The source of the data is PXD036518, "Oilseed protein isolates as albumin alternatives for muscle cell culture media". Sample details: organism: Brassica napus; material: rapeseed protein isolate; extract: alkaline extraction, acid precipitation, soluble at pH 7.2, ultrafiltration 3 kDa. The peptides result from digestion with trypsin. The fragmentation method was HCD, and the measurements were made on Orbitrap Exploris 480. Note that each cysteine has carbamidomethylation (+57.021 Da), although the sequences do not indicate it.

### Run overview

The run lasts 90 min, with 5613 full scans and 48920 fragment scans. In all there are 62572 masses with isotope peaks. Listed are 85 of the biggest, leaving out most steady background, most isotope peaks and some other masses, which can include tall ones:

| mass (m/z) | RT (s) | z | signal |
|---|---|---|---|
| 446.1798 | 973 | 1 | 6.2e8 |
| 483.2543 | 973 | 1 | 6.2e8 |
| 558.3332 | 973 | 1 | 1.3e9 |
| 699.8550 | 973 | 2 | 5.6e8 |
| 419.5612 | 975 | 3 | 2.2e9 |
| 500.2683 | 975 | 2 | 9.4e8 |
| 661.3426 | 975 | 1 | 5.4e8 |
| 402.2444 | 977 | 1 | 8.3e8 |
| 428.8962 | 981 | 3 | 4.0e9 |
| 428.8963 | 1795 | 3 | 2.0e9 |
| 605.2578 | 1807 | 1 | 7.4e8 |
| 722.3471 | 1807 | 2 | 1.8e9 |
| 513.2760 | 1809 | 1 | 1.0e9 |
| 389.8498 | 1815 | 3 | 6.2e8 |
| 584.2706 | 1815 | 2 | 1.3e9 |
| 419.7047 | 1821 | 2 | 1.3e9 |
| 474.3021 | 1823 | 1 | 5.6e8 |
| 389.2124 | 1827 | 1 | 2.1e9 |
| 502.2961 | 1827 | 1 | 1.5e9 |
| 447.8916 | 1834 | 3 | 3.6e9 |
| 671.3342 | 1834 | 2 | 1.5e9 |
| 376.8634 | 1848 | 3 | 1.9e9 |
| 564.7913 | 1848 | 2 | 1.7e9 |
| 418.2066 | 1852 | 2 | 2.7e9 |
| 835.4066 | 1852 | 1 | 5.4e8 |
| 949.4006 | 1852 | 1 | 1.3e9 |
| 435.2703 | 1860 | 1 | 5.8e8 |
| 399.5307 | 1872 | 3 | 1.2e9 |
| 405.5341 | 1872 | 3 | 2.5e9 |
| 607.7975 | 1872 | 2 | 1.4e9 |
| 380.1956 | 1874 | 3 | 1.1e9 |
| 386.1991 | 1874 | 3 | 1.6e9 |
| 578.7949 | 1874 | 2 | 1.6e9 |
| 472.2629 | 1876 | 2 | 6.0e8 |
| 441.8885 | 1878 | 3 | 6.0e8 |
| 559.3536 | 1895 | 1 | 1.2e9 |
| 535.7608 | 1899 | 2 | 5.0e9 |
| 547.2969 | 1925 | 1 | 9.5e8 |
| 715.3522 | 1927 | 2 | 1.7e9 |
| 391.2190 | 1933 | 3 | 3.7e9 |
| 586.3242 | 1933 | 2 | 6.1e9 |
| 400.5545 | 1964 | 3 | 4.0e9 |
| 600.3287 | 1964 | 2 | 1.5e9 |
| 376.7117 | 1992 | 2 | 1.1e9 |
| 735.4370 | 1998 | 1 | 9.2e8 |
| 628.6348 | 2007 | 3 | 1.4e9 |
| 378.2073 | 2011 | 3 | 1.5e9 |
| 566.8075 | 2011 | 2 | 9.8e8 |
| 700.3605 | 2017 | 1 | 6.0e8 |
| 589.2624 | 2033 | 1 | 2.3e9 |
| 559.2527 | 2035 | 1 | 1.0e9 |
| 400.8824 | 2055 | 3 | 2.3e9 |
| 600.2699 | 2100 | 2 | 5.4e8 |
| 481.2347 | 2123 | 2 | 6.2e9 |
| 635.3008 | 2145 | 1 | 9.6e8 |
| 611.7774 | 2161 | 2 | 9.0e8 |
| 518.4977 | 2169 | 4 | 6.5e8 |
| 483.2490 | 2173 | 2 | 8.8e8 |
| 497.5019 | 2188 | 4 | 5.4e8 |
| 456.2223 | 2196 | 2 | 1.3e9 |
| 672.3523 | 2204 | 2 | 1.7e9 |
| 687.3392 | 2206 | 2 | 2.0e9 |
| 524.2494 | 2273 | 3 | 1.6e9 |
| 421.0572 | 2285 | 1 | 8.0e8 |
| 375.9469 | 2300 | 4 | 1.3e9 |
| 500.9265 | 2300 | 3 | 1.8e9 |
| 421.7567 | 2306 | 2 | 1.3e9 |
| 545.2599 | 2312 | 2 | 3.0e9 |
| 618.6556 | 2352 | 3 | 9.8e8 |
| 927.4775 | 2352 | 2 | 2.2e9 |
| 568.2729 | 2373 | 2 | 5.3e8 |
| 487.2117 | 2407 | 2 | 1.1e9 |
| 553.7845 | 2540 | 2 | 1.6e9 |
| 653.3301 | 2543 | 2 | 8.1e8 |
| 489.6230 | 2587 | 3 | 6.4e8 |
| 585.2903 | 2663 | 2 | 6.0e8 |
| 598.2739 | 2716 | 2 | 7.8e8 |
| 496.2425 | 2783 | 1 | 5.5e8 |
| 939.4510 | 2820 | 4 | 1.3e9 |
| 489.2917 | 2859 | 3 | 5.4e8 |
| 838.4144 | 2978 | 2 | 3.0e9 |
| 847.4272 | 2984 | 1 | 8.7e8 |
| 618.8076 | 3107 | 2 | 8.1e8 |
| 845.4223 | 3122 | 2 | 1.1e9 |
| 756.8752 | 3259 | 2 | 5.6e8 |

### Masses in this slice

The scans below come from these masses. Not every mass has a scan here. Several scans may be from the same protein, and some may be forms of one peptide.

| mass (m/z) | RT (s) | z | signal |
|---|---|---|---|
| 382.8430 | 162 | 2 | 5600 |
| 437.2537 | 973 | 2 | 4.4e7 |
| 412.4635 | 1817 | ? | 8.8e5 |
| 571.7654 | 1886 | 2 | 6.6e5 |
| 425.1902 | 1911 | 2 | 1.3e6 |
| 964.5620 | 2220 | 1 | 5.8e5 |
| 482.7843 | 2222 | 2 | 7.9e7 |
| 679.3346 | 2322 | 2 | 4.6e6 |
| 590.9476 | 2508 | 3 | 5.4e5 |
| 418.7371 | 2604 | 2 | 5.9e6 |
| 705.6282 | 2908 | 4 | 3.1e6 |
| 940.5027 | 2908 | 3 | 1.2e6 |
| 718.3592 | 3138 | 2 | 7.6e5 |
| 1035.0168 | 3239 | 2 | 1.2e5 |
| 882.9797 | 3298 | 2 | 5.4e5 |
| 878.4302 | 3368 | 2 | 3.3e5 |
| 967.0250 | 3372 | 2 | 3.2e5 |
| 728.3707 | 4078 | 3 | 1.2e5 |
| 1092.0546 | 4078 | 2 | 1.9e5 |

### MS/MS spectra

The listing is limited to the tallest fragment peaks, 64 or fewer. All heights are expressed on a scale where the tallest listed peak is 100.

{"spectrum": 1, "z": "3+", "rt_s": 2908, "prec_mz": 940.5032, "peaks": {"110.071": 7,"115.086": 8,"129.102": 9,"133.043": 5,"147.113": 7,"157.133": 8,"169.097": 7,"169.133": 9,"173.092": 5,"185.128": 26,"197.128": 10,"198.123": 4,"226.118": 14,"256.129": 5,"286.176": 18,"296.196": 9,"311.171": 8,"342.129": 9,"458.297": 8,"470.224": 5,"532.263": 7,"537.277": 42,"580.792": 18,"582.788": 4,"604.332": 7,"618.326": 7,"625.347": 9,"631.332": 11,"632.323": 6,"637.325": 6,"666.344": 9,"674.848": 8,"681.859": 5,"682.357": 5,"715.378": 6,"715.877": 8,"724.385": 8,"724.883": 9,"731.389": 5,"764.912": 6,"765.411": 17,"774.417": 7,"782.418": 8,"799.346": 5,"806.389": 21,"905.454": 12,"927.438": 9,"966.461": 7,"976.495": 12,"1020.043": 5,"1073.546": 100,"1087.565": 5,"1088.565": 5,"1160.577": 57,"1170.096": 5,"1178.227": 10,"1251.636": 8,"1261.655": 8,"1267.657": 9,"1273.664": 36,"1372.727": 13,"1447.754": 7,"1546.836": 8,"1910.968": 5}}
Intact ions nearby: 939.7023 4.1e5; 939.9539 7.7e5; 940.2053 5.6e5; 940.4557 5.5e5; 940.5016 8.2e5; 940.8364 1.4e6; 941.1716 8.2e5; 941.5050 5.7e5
Ranking: {"IATPVNWKPDEPVVISPAVSDEEAKK": "very high"}
From: Peroxiredoxin (DARMORV10_C05P35800.1, A0A816L1W2)
Peak assignments:
* 147.113 = y1
* 604.332 = y5
* 806.389 = y7
* 905.454 = y8
* 976.495 = y9
* 1073.546 = y10
* 537.277 = y10^2+
* 1160.577 = y11
* 580.792 = y11^2+
* 1273.664 = y12
* 1372.727 = y13
* 1267.657 = y23^2+
* 185.128 = b2
* 286.176 = b3
* 782.418 = b7
* 1251.636 = b11
* 674.848 = b12^2+
* 1447.754 = b13
* 724.385 = b13^2+
* 1546.836 = b14
* 129.102 = y1-18
* 715.378 = b13-18^2+
* 764.912 = b14-18^2+
* 765.411 = b14-17^2+
* 157.133 = a2
* 169.097 = internal-PA
* 169.133 = internal-PV-28
* 173.092 = internal-AT
* 197.128 = internal-PV
* 256.129 = internal-SPA
* 296.196 = internal-PVV
* 311.171 = internal-PVN
* 342.129 = internal-PDE
* 470.224 = internal-KPDE
* 625.347 = internal-PVNWK
* 715.877 = b13-18^2+ isotope
* 724.883 = b13^2+ isotope

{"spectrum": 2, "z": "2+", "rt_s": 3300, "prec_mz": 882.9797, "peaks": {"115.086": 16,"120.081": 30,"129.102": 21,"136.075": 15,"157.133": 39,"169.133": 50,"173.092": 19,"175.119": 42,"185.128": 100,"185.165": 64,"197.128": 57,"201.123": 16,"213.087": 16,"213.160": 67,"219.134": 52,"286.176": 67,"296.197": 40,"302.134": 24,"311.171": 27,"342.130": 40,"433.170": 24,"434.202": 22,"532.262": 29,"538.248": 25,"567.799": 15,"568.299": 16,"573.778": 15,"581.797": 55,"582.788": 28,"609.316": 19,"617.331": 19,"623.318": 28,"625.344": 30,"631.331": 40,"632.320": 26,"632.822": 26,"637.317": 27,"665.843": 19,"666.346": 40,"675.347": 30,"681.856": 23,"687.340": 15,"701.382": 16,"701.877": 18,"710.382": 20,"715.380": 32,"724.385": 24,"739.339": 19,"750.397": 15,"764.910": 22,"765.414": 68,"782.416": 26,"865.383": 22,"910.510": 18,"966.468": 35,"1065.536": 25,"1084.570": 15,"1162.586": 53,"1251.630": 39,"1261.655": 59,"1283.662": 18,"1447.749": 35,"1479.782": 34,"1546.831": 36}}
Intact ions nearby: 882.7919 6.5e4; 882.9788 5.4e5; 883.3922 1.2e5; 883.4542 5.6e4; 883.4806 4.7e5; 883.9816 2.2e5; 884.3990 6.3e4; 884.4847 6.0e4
Against scan 1, this peptide measures about 1054.54 Da lighter. Recurring here: scan 1's b2, b3, b7, b11, b13, b13^2+ and b14.
Ranking: {"IATPVNWKPDEPVVIS": "very high"}
From: Peroxiredoxin (DARMORV10_C05P35800.1, A0A816L1W2)
Peak assignments:
* 219.134 = y2
* 1283.662 = y11
* 1479.782 = y13
* 185.128 = b2
* 286.176 = b3
* 782.416 = b7
* 910.510 = b8
* 1251.630 = b11
* 1447.749 = b13
* 724.385 = b13^2+
* 1546.831 = b14
* 201.123 = y2-18
* 625.344 = y6-18
* 665.843 = b12-18^2+
* 666.346 = b12-17^2+
* 715.380 = b13-18^2+
* 764.910 = b14-18^2+
* 765.414 = b14-17^2+
* 157.133 = a2
* 296.197 = internal-PVV
* 311.171 = internal-PVN
* 342.130 = internal-PDE
* 538.248 = internal-PDEPV
* 637.317 = internal-PDEPVV

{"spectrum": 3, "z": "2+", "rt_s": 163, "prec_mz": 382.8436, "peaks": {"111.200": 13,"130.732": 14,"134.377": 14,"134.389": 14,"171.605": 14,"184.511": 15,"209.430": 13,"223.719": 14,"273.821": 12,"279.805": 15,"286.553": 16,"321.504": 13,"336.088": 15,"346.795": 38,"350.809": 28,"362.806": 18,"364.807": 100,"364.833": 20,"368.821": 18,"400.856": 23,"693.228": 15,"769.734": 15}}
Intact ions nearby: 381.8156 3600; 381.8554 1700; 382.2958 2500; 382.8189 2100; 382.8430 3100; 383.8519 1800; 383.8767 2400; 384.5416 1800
Ranking: no reliable match

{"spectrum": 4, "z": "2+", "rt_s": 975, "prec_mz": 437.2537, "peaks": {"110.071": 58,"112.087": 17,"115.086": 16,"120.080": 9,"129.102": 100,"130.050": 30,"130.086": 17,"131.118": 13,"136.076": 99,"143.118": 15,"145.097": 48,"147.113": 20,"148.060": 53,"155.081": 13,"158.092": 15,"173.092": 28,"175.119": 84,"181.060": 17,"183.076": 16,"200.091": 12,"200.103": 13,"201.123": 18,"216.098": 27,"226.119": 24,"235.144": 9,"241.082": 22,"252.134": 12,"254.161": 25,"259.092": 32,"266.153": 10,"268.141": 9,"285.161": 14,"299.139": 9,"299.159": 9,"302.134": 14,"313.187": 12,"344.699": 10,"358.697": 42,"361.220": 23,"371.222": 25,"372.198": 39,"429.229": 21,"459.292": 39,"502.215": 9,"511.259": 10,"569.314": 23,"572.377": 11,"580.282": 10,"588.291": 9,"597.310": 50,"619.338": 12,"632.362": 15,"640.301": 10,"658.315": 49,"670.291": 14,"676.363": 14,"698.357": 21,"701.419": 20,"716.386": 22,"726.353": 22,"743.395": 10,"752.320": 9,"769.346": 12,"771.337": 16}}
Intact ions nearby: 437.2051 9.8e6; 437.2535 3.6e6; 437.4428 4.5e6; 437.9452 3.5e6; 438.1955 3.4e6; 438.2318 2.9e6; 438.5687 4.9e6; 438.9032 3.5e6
Ranking: {"TAELPSKK": "moderate"}
From: Peroxiredoxin (DARMORV10_C05P35800.1, A0A816L1W2), if the peptide is right
Peak assignments:
* 147.113 = y1
* 459.292 = y4
* 572.377 = y5
* 701.419 = y6
* 173.092 = b2
* 302.134 = b3
* 129.102 = y1-18
* 130.086 = y1-17
* 155.081 = b2-18
* 145.097 = a2

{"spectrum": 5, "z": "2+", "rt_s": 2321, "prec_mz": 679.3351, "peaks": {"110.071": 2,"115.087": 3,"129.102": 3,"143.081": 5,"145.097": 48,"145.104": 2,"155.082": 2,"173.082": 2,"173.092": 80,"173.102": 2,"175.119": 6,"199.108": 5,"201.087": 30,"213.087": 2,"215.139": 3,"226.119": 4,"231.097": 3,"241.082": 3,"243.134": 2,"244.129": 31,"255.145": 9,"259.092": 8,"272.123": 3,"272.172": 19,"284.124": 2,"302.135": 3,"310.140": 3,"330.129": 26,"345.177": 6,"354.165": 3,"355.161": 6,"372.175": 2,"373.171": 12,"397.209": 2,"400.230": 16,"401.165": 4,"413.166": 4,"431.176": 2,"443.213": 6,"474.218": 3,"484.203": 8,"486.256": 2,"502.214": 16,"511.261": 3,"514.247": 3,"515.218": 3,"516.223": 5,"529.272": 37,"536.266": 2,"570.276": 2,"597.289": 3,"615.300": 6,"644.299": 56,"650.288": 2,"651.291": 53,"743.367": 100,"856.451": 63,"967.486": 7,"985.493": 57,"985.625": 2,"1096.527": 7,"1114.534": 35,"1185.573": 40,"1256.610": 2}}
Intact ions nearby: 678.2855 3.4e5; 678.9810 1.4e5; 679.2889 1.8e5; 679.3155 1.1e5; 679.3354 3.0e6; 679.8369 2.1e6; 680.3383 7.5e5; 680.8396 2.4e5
Ranking: {"TAAEEIVDEQPR": "very high"}
From: IBB domain-containing protein (HID58_063855, A0ABQ7Z8A7)
Peak assignments:
* 175.119 = y1
* 272.172 = y2
* 400.230 = y3
* 529.272 = y4
* 644.299 = y5
* 743.367 = y6
* 856.451 = y7
* 985.493 = y8
* 1114.534 = y9
* 1185.573 = y10
* 1256.610 = y11
* 173.092 = b2
* 244.129 = b3
* 373.171 = b4
* 502.214 = b5
* 615.300 = b6
* 255.145 = y2-17
* 511.261 = y4-18
* 967.486 = y8-18
* 1096.527 = y9-18
* 155.082 = b2-18
* 226.119 = b3-18
* 355.161 = b4-18
* 484.203 = b5-18
* 597.289 = b6-18
* 145.097 = a2
* 345.177 = a4
* 474.218 = a5
* 115.087 = internal-AA-28
* 143.081 = internal-AA
* 201.087 = internal-AE
* 215.139 = internal-EI-28
* 231.097 = internal-EE-28
* 241.082 = internal-EE-18
* 243.134 = internal-EI
* 259.092 = internal-EE
* 272.123 = internal-AAE
* 330.129 = internal-AEE
* 354.165 = internal-EEI-18
* 372.175 = internal-EEI
* 401.165 = internal-AAEE
* 443.213 = internal-AEEI

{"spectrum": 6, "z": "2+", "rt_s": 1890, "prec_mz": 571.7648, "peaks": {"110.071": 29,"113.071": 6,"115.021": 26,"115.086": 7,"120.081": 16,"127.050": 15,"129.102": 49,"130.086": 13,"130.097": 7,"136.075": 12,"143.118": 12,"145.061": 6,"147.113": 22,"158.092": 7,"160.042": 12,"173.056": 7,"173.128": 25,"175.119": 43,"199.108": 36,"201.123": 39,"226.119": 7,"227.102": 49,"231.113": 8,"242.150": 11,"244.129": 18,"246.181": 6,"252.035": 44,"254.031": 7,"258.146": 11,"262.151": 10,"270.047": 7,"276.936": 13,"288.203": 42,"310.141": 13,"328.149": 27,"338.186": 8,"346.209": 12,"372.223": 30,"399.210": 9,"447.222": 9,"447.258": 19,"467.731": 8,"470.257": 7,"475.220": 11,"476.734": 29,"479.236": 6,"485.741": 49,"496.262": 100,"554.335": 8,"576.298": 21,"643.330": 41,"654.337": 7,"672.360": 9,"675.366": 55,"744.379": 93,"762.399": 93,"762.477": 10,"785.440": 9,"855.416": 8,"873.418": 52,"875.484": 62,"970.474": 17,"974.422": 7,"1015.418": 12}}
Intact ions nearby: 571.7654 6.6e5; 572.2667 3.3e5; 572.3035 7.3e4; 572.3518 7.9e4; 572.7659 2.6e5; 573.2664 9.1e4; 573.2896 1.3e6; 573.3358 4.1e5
Ranking: {"GDPETFPHSR": "very high"}
From: IBB domain-containing protein (HID58_063855, A0ABQ7Z8A7)
Peak assignments:
* 175.119 = y1
* 262.151 = y2
* 399.210 = y3
* 496.262 = y4
* 643.330 = y5
* 744.379 = y6
* 873.418 = y7
* 970.474 = y8
* 485.741 = y8^2+
* 173.056 = b2
* 158.092 = y1-17
* 479.236 = y4-17
* 855.416 = y7-18
* 476.734 = y8-18^2+
* 145.061 = a2
* 310.141 = internal-PET-18
* 328.149 = internal-PET
* 475.220 = internal-PETF
* 110.071 = H immonium
* 120.081 = F immonium

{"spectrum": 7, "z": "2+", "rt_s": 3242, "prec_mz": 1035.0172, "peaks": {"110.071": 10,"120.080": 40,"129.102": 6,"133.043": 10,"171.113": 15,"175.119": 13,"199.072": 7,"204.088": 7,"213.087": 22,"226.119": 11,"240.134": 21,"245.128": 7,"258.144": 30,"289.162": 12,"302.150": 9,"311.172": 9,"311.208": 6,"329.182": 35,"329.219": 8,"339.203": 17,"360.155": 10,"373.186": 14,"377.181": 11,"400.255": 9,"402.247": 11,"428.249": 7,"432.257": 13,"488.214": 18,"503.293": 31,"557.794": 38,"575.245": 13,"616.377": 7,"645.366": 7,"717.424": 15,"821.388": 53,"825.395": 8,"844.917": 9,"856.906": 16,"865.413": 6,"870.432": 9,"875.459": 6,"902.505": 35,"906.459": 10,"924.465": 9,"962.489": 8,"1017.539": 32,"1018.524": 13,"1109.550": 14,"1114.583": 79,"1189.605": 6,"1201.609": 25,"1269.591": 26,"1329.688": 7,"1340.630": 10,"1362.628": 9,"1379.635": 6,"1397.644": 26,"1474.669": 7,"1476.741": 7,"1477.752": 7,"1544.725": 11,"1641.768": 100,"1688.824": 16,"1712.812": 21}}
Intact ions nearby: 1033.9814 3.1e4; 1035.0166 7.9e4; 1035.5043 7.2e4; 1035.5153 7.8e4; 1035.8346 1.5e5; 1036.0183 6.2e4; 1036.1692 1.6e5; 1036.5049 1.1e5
Ranking: {"VASVAPFGACFSTENVGVTR": "high"}
From: Peptidase A1 domain-containing protein (HID58_031316, A0ABQ8CKE4)
Peak assignments:
* 175.119 = y1
* 432.257 = y4
* 645.366 = y6
* 875.459 = y8
* 962.489 = y9
* 1109.550 = y10
* 1269.591 = y11
* 1340.630 = y12
* 1397.644 = y13
* 1544.725 = y14
* 1641.768 = y15
* 821.388 = y15^2+
* 1712.812 = y16
* 856.906 = y16^2+
* 171.113 = b2
* 258.144 = b3
* 428.249 = b5
* 1379.635 = y13-18
* 240.134 = b3-18
* 339.203 = b4-18
* 400.255 = a5
* 245.128 = internal-PF
* 302.150 = internal-PFG
* 329.182 = internal-ASVA
* 373.186 = internal-APFG
* 120.080 = F immonium
* 133.043 = C(cam) immonium

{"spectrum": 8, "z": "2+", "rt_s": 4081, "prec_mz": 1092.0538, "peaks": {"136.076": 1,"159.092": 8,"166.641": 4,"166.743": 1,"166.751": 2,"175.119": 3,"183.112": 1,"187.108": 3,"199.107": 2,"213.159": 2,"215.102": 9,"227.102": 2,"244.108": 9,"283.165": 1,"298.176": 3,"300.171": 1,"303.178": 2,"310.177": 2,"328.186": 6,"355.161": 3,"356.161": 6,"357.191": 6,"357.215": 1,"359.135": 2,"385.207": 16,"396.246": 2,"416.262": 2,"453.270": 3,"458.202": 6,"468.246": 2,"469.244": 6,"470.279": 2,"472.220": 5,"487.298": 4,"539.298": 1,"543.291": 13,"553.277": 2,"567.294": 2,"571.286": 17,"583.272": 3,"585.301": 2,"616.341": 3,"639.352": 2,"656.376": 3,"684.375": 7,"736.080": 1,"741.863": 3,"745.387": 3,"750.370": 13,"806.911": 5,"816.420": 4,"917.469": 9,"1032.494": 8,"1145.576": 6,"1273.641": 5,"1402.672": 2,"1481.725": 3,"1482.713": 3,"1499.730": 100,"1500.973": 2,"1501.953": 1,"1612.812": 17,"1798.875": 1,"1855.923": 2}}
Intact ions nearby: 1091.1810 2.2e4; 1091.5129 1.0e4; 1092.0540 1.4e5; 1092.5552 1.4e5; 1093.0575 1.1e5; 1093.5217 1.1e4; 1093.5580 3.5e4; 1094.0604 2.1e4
Ranking: {"DVIGWLPEQLDTAEEALQR": "very high"}
From: IBB domain-containing protein (HID58_063855, A0ABQ7Z8A7)
Peak assignments:
* 175.119 = y1
* 303.178 = y2
* 416.262 = y3
* 487.298 = y4
* 616.341 = y5
* 745.387 = y6
* 816.420 = y7
* 917.469 = y8
* 1032.494 = y9
* 1145.576 = y10
* 1273.641 = y11
* 1402.672 = y12
* 1499.730 = y13
* 750.370 = y13^2+
* 1612.812 = y14
* 806.911 = y14^2+
* 1855.923 = y16
* 215.102 = b2
* 328.186 = b3
* 385.207 = b4
* 571.286 = b5
* 684.375 = b6
* 1481.725 = y13-18
* 1482.713 = y13-17
* 741.863 = y13-17^2+
* 310.177 = b3-18
* 553.277 = b5-18
* 187.108 = a2
* 357.215 = a4
* 543.291 = a5
* 656.376 = a6
* 199.107 = internal-PE-28
* 213.159 = internal-VI
* 227.102 = internal-PE
* 244.108 = internal-GW
* 300.171 = internal-WL
* 355.161 = internal-PEQ
* 357.191 = internal-IGW
* 468.246 = internal-LPEQ
* 470.279 = internal-IGWL
* 583.272 = internal-PEQLD
* 159.092 = W immonium

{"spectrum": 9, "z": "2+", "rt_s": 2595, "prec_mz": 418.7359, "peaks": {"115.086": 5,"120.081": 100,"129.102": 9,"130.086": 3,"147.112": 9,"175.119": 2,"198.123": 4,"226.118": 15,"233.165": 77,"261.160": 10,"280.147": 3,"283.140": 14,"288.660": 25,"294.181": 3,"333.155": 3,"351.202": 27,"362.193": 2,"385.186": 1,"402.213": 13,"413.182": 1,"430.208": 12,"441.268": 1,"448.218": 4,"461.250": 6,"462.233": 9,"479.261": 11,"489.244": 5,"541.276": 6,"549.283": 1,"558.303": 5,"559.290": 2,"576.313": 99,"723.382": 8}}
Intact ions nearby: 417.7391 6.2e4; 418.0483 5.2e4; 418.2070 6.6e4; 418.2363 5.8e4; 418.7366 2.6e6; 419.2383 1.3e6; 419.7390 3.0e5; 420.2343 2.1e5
Ranking: {"LFPQGFK": "very high"}
From: Peroxiredoxin (DARMORV10_C05P35800.1, A0A816L1W2)
Peak assignments:
* 147.112 = y1
* 294.181 = y2
* 351.202 = y3
* 479.261 = y4
* 576.313 = y5
* 288.660 = y5^2+
* 723.382 = y6
* 362.193 = y6^2+
* 261.160 = b2
* 129.102 = y1-18
* 130.086 = y1-17
* 461.250 = y4-18
* 462.233 = y4-17
* 559.290 = y5-17
* 280.147 = y5-17^2+
* 233.165 = a2
* 198.123 = internal-PQ-28
* 226.118 = internal-PQ
* 283.140 = internal-PQG
* 333.155 = internal-QGF
* 430.208 = internal-FPQG
* 120.081 = F immonium

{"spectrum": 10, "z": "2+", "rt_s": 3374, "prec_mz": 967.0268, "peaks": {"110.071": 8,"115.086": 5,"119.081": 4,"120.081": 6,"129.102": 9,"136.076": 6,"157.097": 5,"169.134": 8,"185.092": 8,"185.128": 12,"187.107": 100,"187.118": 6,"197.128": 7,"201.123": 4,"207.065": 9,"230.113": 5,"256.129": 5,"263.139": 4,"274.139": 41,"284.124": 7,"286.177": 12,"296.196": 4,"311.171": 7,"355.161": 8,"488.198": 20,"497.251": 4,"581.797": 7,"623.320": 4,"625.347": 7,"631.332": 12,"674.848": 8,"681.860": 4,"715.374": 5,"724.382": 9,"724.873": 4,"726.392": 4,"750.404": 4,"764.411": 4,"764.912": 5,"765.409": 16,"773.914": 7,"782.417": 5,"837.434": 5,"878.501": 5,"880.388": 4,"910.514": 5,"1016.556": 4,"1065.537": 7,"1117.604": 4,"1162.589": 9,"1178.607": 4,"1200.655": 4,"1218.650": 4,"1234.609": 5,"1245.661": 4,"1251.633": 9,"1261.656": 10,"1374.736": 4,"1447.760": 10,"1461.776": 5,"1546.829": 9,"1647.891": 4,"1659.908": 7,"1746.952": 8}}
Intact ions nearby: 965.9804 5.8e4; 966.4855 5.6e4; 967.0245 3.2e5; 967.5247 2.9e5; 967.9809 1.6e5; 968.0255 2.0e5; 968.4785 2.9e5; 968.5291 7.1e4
Relative to scan 2, the neutral mass is about 168.09 Da heavier. Shared peaks include that scan's b2, b3, b7, b8, b11, b13, b13^2+ and b14. Moved by the same mass: that scan's y13 to 1647.891 (y15 here).
Ranking: {"IATPVNWKPDEPVVISPA": "very high"}
From: Peroxiredoxin (DARMORV10_C05P35800.1, A0A816L1W2)
Peak assignments:
* 187.107 = y2
* 274.139 = y3
* 1647.891 = y15
* 185.128 = b2
* 286.177 = b3
* 782.417 = b7
* 910.514 = b8
* 1251.633 = b11
* 674.848 = b12^2+
* 1447.760 = b13
* 724.382 = b13^2+
* 1546.829 = b14
* 773.914 = b14^2+
* 1659.908 = b15
* 1746.952 = b16
* 256.129 = y3-18
* 764.411 = b7-18
* 1234.609 = b11-17
* 715.374 = b13-18^2+
* 764.912 = b14-18^2+
* 765.409 = b14-17^2+
* 157.097 = internal-SP-28
* 169.134 = internal-PV-28
* 185.092 = internal-SP
* 197.128 = internal-PV
* 201.123 = internal-IS
* 296.196 = internal-PVV
* 311.171 = internal-PVN
* 497.251 = internal-PVNW
* 625.347 = internal-PVNWK

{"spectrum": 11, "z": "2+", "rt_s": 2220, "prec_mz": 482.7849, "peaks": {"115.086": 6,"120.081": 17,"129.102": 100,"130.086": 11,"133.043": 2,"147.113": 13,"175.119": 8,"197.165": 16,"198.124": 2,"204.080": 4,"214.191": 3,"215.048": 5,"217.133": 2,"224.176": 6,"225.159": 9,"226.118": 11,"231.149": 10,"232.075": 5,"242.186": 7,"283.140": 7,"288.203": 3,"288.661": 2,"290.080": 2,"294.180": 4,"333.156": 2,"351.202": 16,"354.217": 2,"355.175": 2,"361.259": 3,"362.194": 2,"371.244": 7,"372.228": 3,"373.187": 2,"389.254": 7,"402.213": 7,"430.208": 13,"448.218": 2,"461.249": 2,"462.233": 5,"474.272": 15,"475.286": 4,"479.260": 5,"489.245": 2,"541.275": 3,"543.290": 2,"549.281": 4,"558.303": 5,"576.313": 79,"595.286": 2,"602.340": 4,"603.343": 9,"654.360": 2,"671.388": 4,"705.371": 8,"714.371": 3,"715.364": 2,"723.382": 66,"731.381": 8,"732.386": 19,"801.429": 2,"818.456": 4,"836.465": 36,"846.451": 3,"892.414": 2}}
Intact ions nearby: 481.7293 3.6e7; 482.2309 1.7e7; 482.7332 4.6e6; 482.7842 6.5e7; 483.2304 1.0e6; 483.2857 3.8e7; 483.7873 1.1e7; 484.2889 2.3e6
Against scan 9, this peptide measures about 128.10 Da heavier. Recurring here: that scan's y1, y2, y3, y4, y5, y5^2+, y6 and y6^2+. Shifted by that mass: scan 9's b2 to 389.254 (b3 here).
Ranking: {"KLFPQGFK": "very high"}
From: Peroxiredoxin (DARMORV10_C05P35800.1, A0A816L1W2)
Peak assignments:
* 147.113 = y1
* 294.180 = y2
* 351.202 = y3
* 479.260 = y4
* 576.313 = y5
* 288.661 = y5^2+
* 723.382 = y6
* 362.194 = y6^2+
* 836.465 = y7
* 242.186 = b2
* 389.254 = b3
* 671.388 = b6
* 818.456 = b7
* 129.102 = y1-18
* 130.086 = y1-17
* 461.249 = y4-18
* 462.233 = y4-17
* 224.176 = b2-18
* 225.159 = b2-17
* 371.244 = b3-18
* 372.228 = b3-17
* 654.360 = b6-17
* 801.429 = b7-17
* 214.191 = a2
* 361.259 = a3
* 474.272 = precursor-17^2+
* 198.124 = internal-PQ-28
* 226.118 = internal-PQ
* 283.140 = internal-PQG
* 333.156 = internal-QGF
* 373.187 = internal-FPQ
* 430.208 = internal-FPQG
* 120.081 = F immonium

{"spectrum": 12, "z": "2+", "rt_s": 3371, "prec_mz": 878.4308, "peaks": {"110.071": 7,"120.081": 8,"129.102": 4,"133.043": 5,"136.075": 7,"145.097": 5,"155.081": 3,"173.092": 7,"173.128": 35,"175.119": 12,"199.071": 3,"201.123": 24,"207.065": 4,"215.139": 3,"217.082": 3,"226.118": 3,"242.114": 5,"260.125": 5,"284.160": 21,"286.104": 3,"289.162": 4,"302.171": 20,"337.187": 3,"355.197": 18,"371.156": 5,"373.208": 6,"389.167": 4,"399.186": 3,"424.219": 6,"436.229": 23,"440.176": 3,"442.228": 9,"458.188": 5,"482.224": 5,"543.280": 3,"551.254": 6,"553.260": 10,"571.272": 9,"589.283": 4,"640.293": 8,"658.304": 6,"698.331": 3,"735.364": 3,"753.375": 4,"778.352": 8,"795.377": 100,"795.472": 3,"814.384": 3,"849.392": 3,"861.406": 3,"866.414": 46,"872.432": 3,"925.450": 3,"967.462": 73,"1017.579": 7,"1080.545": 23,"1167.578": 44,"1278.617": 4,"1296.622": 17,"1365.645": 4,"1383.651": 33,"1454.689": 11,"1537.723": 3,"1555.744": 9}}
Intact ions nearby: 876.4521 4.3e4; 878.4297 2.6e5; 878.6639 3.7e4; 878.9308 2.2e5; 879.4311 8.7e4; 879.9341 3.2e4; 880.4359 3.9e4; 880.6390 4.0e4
Ranking: {"SITASESLTAPFDFNR": "very high"}
From: EF-hand domain-containing protein (HID58_021408, A0ABQ8CWA5)
Peak assignments:
* 175.119 = y1
* 289.162 = y2
* 436.229 = y3
* 551.254 = y4
* 698.331 = y5
* 795.377 = y6
* 866.414 = y7
* 967.462 = y8
* 1080.545 = y9
* 1167.578 = y10
* 1296.622 = y11
* 1383.651 = y12
* 1454.689 = y13
* 1555.744 = y14
* 201.123 = b2
* 302.171 = b3
* 373.208 = b4
* 589.283 = b6
* 778.352 = y6-17
* 849.392 = y7-17
* 1278.617 = y11-18
* 1365.645 = y12-18
* 1537.723 = y14-18
* 284.160 = b3-18
* 355.197 = b4-18
* 442.228 = b5-18
* 571.272 = b6-18
* 658.304 = b7-18
* 872.432 = b9-18
* 173.128 = a2
* 145.097 = internal-TA-28
* 155.081 = internal-TA-18
* 173.092 = internal-TA
* 199.071 = internal-SE-18
* 215.139 = internal-IT
* 217.082 = internal-SE
* 242.114 = internal-TAS-18
* 260.125 = internal-TAS
* 389.167 = internal-TASE
* 120.081 = F immonium

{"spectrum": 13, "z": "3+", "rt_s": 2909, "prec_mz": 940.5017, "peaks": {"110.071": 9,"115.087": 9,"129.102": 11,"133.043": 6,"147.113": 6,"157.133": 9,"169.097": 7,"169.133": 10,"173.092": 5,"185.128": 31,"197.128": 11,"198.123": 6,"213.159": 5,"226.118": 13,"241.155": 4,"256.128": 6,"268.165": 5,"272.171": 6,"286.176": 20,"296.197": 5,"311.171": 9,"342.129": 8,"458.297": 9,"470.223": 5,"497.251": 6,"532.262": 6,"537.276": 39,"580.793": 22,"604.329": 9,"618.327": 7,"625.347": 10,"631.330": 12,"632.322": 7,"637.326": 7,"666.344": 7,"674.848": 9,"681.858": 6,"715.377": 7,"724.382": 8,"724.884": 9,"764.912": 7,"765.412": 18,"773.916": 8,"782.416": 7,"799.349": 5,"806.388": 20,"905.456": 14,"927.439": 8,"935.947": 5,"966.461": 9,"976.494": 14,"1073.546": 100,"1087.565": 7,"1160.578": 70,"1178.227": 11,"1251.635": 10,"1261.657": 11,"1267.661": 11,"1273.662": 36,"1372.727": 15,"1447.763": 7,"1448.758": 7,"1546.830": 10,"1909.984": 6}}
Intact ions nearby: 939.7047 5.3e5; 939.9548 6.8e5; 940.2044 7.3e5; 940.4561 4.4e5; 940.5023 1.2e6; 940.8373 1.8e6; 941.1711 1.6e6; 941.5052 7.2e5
Same precursor as scan 1 and at about the same time. Recurring here: that scan's y9, y10, y10^2+, y11, y11^2+, y12, y13 and y23^2+.
Ranking: {"IATPVNWKPDEPVVISPAVSDEEAKK": "very high"}
From: Peroxiredoxin (DARMORV10_C05P35800.1, A0A816L1W2)
Peak assignments:
* 147.113 = y1
* 604.329 = y5
* 806.388 = y7
* 905.456 = y8
* 976.494 = y9
* 1073.546 = y10
* 537.276 = y10^2+
* 1160.578 = y11
* 580.793 = y11^2+
* 1273.662 = y12
* 1372.727 = y13
* 1909.984 = y18
* 1267.661 = y23^2+
* 185.128 = b2
* 286.176 = b3
* 782.416 = b7
* 1251.635 = b11
* 674.848 = b12^2+
* 1447.763 = b13
* 724.382 = b13^2+
* 1546.830 = b14
* 773.916 = b14^2+
* 129.102 = y1-18
* 268.165 = b3-18
* 715.377 = b13-18^2+
* 764.912 = b14-18^2+
* 157.133 = a2
* 169.097 = internal-PA
* 169.133 = internal-PV-28
* 173.092 = internal-AT
* 197.128 = internal-PV
* 213.159 = internal-VI
* 256.128 = internal-SPA
* 296.197 = internal-PVV
* 311.171 = internal-PVN
* 342.129 = internal-PDE
* 470.223 = internal-KPDE
* 497.251 = internal-PVNW
* 625.347 = internal-PVNWK
* 724.884 = b13^2+ isotope
* 1448.758 = b13 isotope

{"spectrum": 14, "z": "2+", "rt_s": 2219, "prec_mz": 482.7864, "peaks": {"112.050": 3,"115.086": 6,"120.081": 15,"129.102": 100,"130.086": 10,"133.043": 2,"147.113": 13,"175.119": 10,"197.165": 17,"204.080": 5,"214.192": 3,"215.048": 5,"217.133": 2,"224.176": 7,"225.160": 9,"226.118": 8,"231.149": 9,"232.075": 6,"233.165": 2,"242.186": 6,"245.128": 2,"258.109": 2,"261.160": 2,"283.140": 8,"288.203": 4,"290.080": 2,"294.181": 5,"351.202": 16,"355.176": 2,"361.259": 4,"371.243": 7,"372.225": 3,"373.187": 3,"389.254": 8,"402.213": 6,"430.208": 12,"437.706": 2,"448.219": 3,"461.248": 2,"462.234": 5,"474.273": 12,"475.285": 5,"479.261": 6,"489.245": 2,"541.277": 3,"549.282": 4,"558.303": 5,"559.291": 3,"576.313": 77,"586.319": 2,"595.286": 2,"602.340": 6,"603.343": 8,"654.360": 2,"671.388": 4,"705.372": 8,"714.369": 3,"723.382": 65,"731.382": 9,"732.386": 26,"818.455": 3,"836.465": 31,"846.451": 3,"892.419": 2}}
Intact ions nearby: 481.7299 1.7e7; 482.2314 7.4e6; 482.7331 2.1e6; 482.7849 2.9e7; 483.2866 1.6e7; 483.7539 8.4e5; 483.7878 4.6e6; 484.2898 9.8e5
Same precursor as scan 11 and at about the same time. Recurring here: that scan's b7, y1, y2, y3, y4, y5, y6 and y7.
Ranking: {"KLFPQGFK": "very high"}
From: Peroxiredoxin (DARMORV10_C05P35800.1, A0A816L1W2)
Peak assignments:
* 147.113 = y1
* 294.181 = y2
* 351.202 = y3
* 479.261 = y4
* 576.313 = y5
* 723.382 = y6
* 836.465 = y7
* 242.186 = b2
* 389.254 = b3
* 671.388 = b6
* 818.455 = b7
* 129.102 = y1-18
* 130.086 = y1-17
* 461.248 = y4-18
* 462.234 = y4-17
* 559.291 = y5-17
* 224.176 = b2-18
* 225.160 = b2-17
* 371.243 = b3-18
* 372.225 = b3-17
* 654.360 = b6-17
* 214.192 = a2
* 361.259 = a3
* 474.273 = precursor-17^2+
* 217.133 = internal-FP-28
* 226.118 = internal-PQ
* 233.165 = internal-LF-28
* 245.128 = internal-FP
* 261.160 = internal-LF
* 283.140 = internal-PQG
* 373.187 = internal-FPQ
* 430.208 = internal-FPQG
* 120.081 = F immonium

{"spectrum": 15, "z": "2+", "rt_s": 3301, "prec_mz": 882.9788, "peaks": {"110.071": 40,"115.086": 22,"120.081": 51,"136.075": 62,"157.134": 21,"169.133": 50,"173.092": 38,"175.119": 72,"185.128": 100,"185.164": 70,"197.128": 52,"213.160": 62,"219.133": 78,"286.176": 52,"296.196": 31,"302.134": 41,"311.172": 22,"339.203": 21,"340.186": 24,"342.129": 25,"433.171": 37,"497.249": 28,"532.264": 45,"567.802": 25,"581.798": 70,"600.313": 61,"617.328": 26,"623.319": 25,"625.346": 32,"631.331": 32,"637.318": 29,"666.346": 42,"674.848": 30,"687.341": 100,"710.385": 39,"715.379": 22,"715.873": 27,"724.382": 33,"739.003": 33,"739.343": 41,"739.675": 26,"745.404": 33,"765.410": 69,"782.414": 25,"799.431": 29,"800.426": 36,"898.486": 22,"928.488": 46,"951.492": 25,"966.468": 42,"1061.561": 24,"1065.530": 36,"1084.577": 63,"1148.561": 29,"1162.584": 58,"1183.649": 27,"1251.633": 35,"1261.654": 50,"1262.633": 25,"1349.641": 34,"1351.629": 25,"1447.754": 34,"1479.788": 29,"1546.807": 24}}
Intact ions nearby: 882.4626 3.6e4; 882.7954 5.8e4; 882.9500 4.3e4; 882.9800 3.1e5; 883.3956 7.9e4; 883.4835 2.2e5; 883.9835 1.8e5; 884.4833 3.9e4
Same precursor as scan 2 and at about the same time. Recurring here: that scan's b2, b3, b7, b11, b13, b13^2+, y2 and y13.
Ranking: {"IATPVNWKPDEPVVIS": "high"}
From: Peroxiredoxin (DARMORV10_C05P35800.1, A0A816L1W2)
Peak assignments:
* 219.133 = y2
* 1479.788 = y13
* 185.128 = b2
* 286.176 = b3
* 782.414 = b7
* 1251.633 = b11
* 674.848 = b12^2+
* 1447.754 = b13
* 724.382 = b13^2+
* 715.379 = b13-18^2+
* 715.873 = b13-17^2+
* 157.134 = a2
* 296.196 = internal-PVV
* 311.172 = internal-PVN
* 342.129 = internal-PDE
* 497.249 = internal-PVNW
* 625.346 = internal-PVNWK
* 637.318 = internal-PDEPVV

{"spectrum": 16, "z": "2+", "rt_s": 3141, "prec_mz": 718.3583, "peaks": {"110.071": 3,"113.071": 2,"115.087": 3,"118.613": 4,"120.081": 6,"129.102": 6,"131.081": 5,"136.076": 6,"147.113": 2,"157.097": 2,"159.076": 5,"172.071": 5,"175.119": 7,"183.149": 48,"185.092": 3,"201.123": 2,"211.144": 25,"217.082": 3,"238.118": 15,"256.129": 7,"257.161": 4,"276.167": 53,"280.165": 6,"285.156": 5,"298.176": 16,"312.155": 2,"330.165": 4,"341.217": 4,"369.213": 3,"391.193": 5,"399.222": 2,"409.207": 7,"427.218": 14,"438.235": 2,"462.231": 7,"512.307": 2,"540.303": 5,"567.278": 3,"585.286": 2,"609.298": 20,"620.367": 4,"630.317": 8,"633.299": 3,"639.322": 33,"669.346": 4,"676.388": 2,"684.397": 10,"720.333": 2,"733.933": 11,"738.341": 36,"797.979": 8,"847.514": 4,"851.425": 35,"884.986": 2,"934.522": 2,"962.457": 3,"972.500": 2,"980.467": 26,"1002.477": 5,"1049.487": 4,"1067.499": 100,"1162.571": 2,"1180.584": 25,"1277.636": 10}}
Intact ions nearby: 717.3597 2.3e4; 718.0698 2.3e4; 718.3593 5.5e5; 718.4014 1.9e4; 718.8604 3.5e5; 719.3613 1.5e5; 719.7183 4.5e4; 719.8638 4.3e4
Ranking: {"ASPLSEIEFADTR": "very high"}
From: IBB domain-containing protein (HID58_063855, A0ABQ7Z8A7)
Peak assignments:
* 175.119 = y1
* 276.167 = y2
* 391.193 = y3
* 462.231 = y4
* 609.298 = y5
* 738.341 = y6
* 851.425 = y7
* 980.467 = y8
* 1067.499 = y9
* 1180.584 = y10
* 1277.636 = y11
* 639.322 = y11^2+
* 159.076 = b2
* 256.129 = b3
* 369.213 = b4
* 585.286 = b6
* 720.333 = y6-18
* 962.457 = y8-18
* 1049.487 = y9-18
* 1162.571 = y10-18
* 630.317 = y11-18^2+
* 238.118 = b3-18
* 438.235 = b5-18
* 567.278 = b6-18
* 131.081 = a2
* 341.217 = a4
* 157.097 = internal-SP-28
* 183.149 = internal-PL-28
* 185.092 = internal-SP
* 201.123 = internal-LS
* 211.144 = internal-PL
* 217.082 = internal-SE
* 280.165 = internal-SPL-18
* 298.176 = internal-SPL
* 312.155 = internal-LSE-18
* 330.165 = internal-LSE
* 427.218 = internal-PLSE
* 540.303 = internal-PLSEI
* 669.346 = internal-PLSEIE
* 120.081 = F immonium

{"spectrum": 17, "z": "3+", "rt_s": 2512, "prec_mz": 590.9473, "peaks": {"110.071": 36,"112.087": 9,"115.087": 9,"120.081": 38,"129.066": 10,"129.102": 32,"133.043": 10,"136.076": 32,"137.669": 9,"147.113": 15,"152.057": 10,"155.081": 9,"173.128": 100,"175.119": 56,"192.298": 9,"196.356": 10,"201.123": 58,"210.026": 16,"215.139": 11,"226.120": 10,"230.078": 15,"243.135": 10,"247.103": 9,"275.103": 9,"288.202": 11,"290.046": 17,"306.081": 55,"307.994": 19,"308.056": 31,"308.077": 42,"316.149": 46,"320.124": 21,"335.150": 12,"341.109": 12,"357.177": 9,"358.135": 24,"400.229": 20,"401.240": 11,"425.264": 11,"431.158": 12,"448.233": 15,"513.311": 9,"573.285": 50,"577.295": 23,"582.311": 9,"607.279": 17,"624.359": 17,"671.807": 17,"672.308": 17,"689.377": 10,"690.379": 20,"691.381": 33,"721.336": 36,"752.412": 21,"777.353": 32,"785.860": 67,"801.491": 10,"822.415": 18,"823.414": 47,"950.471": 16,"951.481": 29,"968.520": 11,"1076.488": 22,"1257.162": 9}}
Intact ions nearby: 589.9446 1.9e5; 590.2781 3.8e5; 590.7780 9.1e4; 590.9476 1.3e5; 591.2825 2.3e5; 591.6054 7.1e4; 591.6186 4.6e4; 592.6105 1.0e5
Ranking: unknown

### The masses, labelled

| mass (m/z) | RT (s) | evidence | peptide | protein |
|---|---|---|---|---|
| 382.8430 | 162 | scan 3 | no label | - |
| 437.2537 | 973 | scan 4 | TAELPSKK (uncertain) | Peroxiredoxin (A0A816L1W2), if the peptide is right |
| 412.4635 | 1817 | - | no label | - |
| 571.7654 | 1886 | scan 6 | GDPETFPHSR | IBB domain-containing protein (A0ABQ7Z8A7) |
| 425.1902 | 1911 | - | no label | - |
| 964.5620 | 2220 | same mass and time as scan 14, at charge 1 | KLFPQGFK | Peroxiredoxin (A0A816L1W2) |
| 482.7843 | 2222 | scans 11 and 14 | KLFPQGFK | Peroxiredoxin (A0A816L1W2) |
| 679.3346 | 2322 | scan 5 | TAAEEIVDEQPR | IBB domain-containing protein (A0ABQ7Z8A7) |
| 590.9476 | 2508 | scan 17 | no label | - |
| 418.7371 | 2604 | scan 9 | LFPQGFK | Peroxiredoxin (A0A816L1W2) |
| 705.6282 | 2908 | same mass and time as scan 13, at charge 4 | IATPVNWKPDEPVVISPAVSDEEAKK | Peroxiredoxin (A0A816L1W2) |
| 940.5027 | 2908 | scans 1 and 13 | IATPVNWKPDEPVVISPAVSDEEAKK | Peroxiredoxin (A0A816L1W2) |
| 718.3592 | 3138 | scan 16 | ASPLSEIEFADTR | IBB domain-containing protein (A0ABQ7Z8A7) |
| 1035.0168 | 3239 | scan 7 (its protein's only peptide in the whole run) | VASVAPFGACFSTENVGVTR | Peptidase A1 domain-containing protein (A0ABQ8CKE4) (rests on one peptide) |
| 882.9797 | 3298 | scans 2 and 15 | IATPVNWKPDEPVVIS | Peroxiredoxin (A0A816L1W2) |
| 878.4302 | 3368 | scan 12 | SITASESLTAPFDFNR | EF-hand domain-containing protein (A0ABQ8CWA5) |
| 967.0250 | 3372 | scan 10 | IATPVNWKPDEPVVISPA | Peroxiredoxin (A0A816L1W2) |
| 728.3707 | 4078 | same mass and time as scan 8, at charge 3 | DVIGWLPEQLDTAEEALQR | IBB domain-containing protein (A0ABQ7Z8A7) |
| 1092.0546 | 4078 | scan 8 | DVIGWLPEQLDTAEEALQR | IBB domain-containing protein (A0ABQ7Z8A7) |

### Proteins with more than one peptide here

- Scans 1, 2, 9, 10, 11, 13, 14 and 15: 5 peptides of Peroxiredoxin (DARMORV10_C05P35800.1, A0A816L1W2). These scans cover residues 167-199 of its 216 residues. Scan 4 may belong here too.
- Scans 5, 6, 8 and 16: 4 peptides of IBB domain-containing protein (HID58_063855, A0ABQ7Z8A7). These scans cover residues 607-618, 702-714, 731-749 and 761-770 of its 780 residues.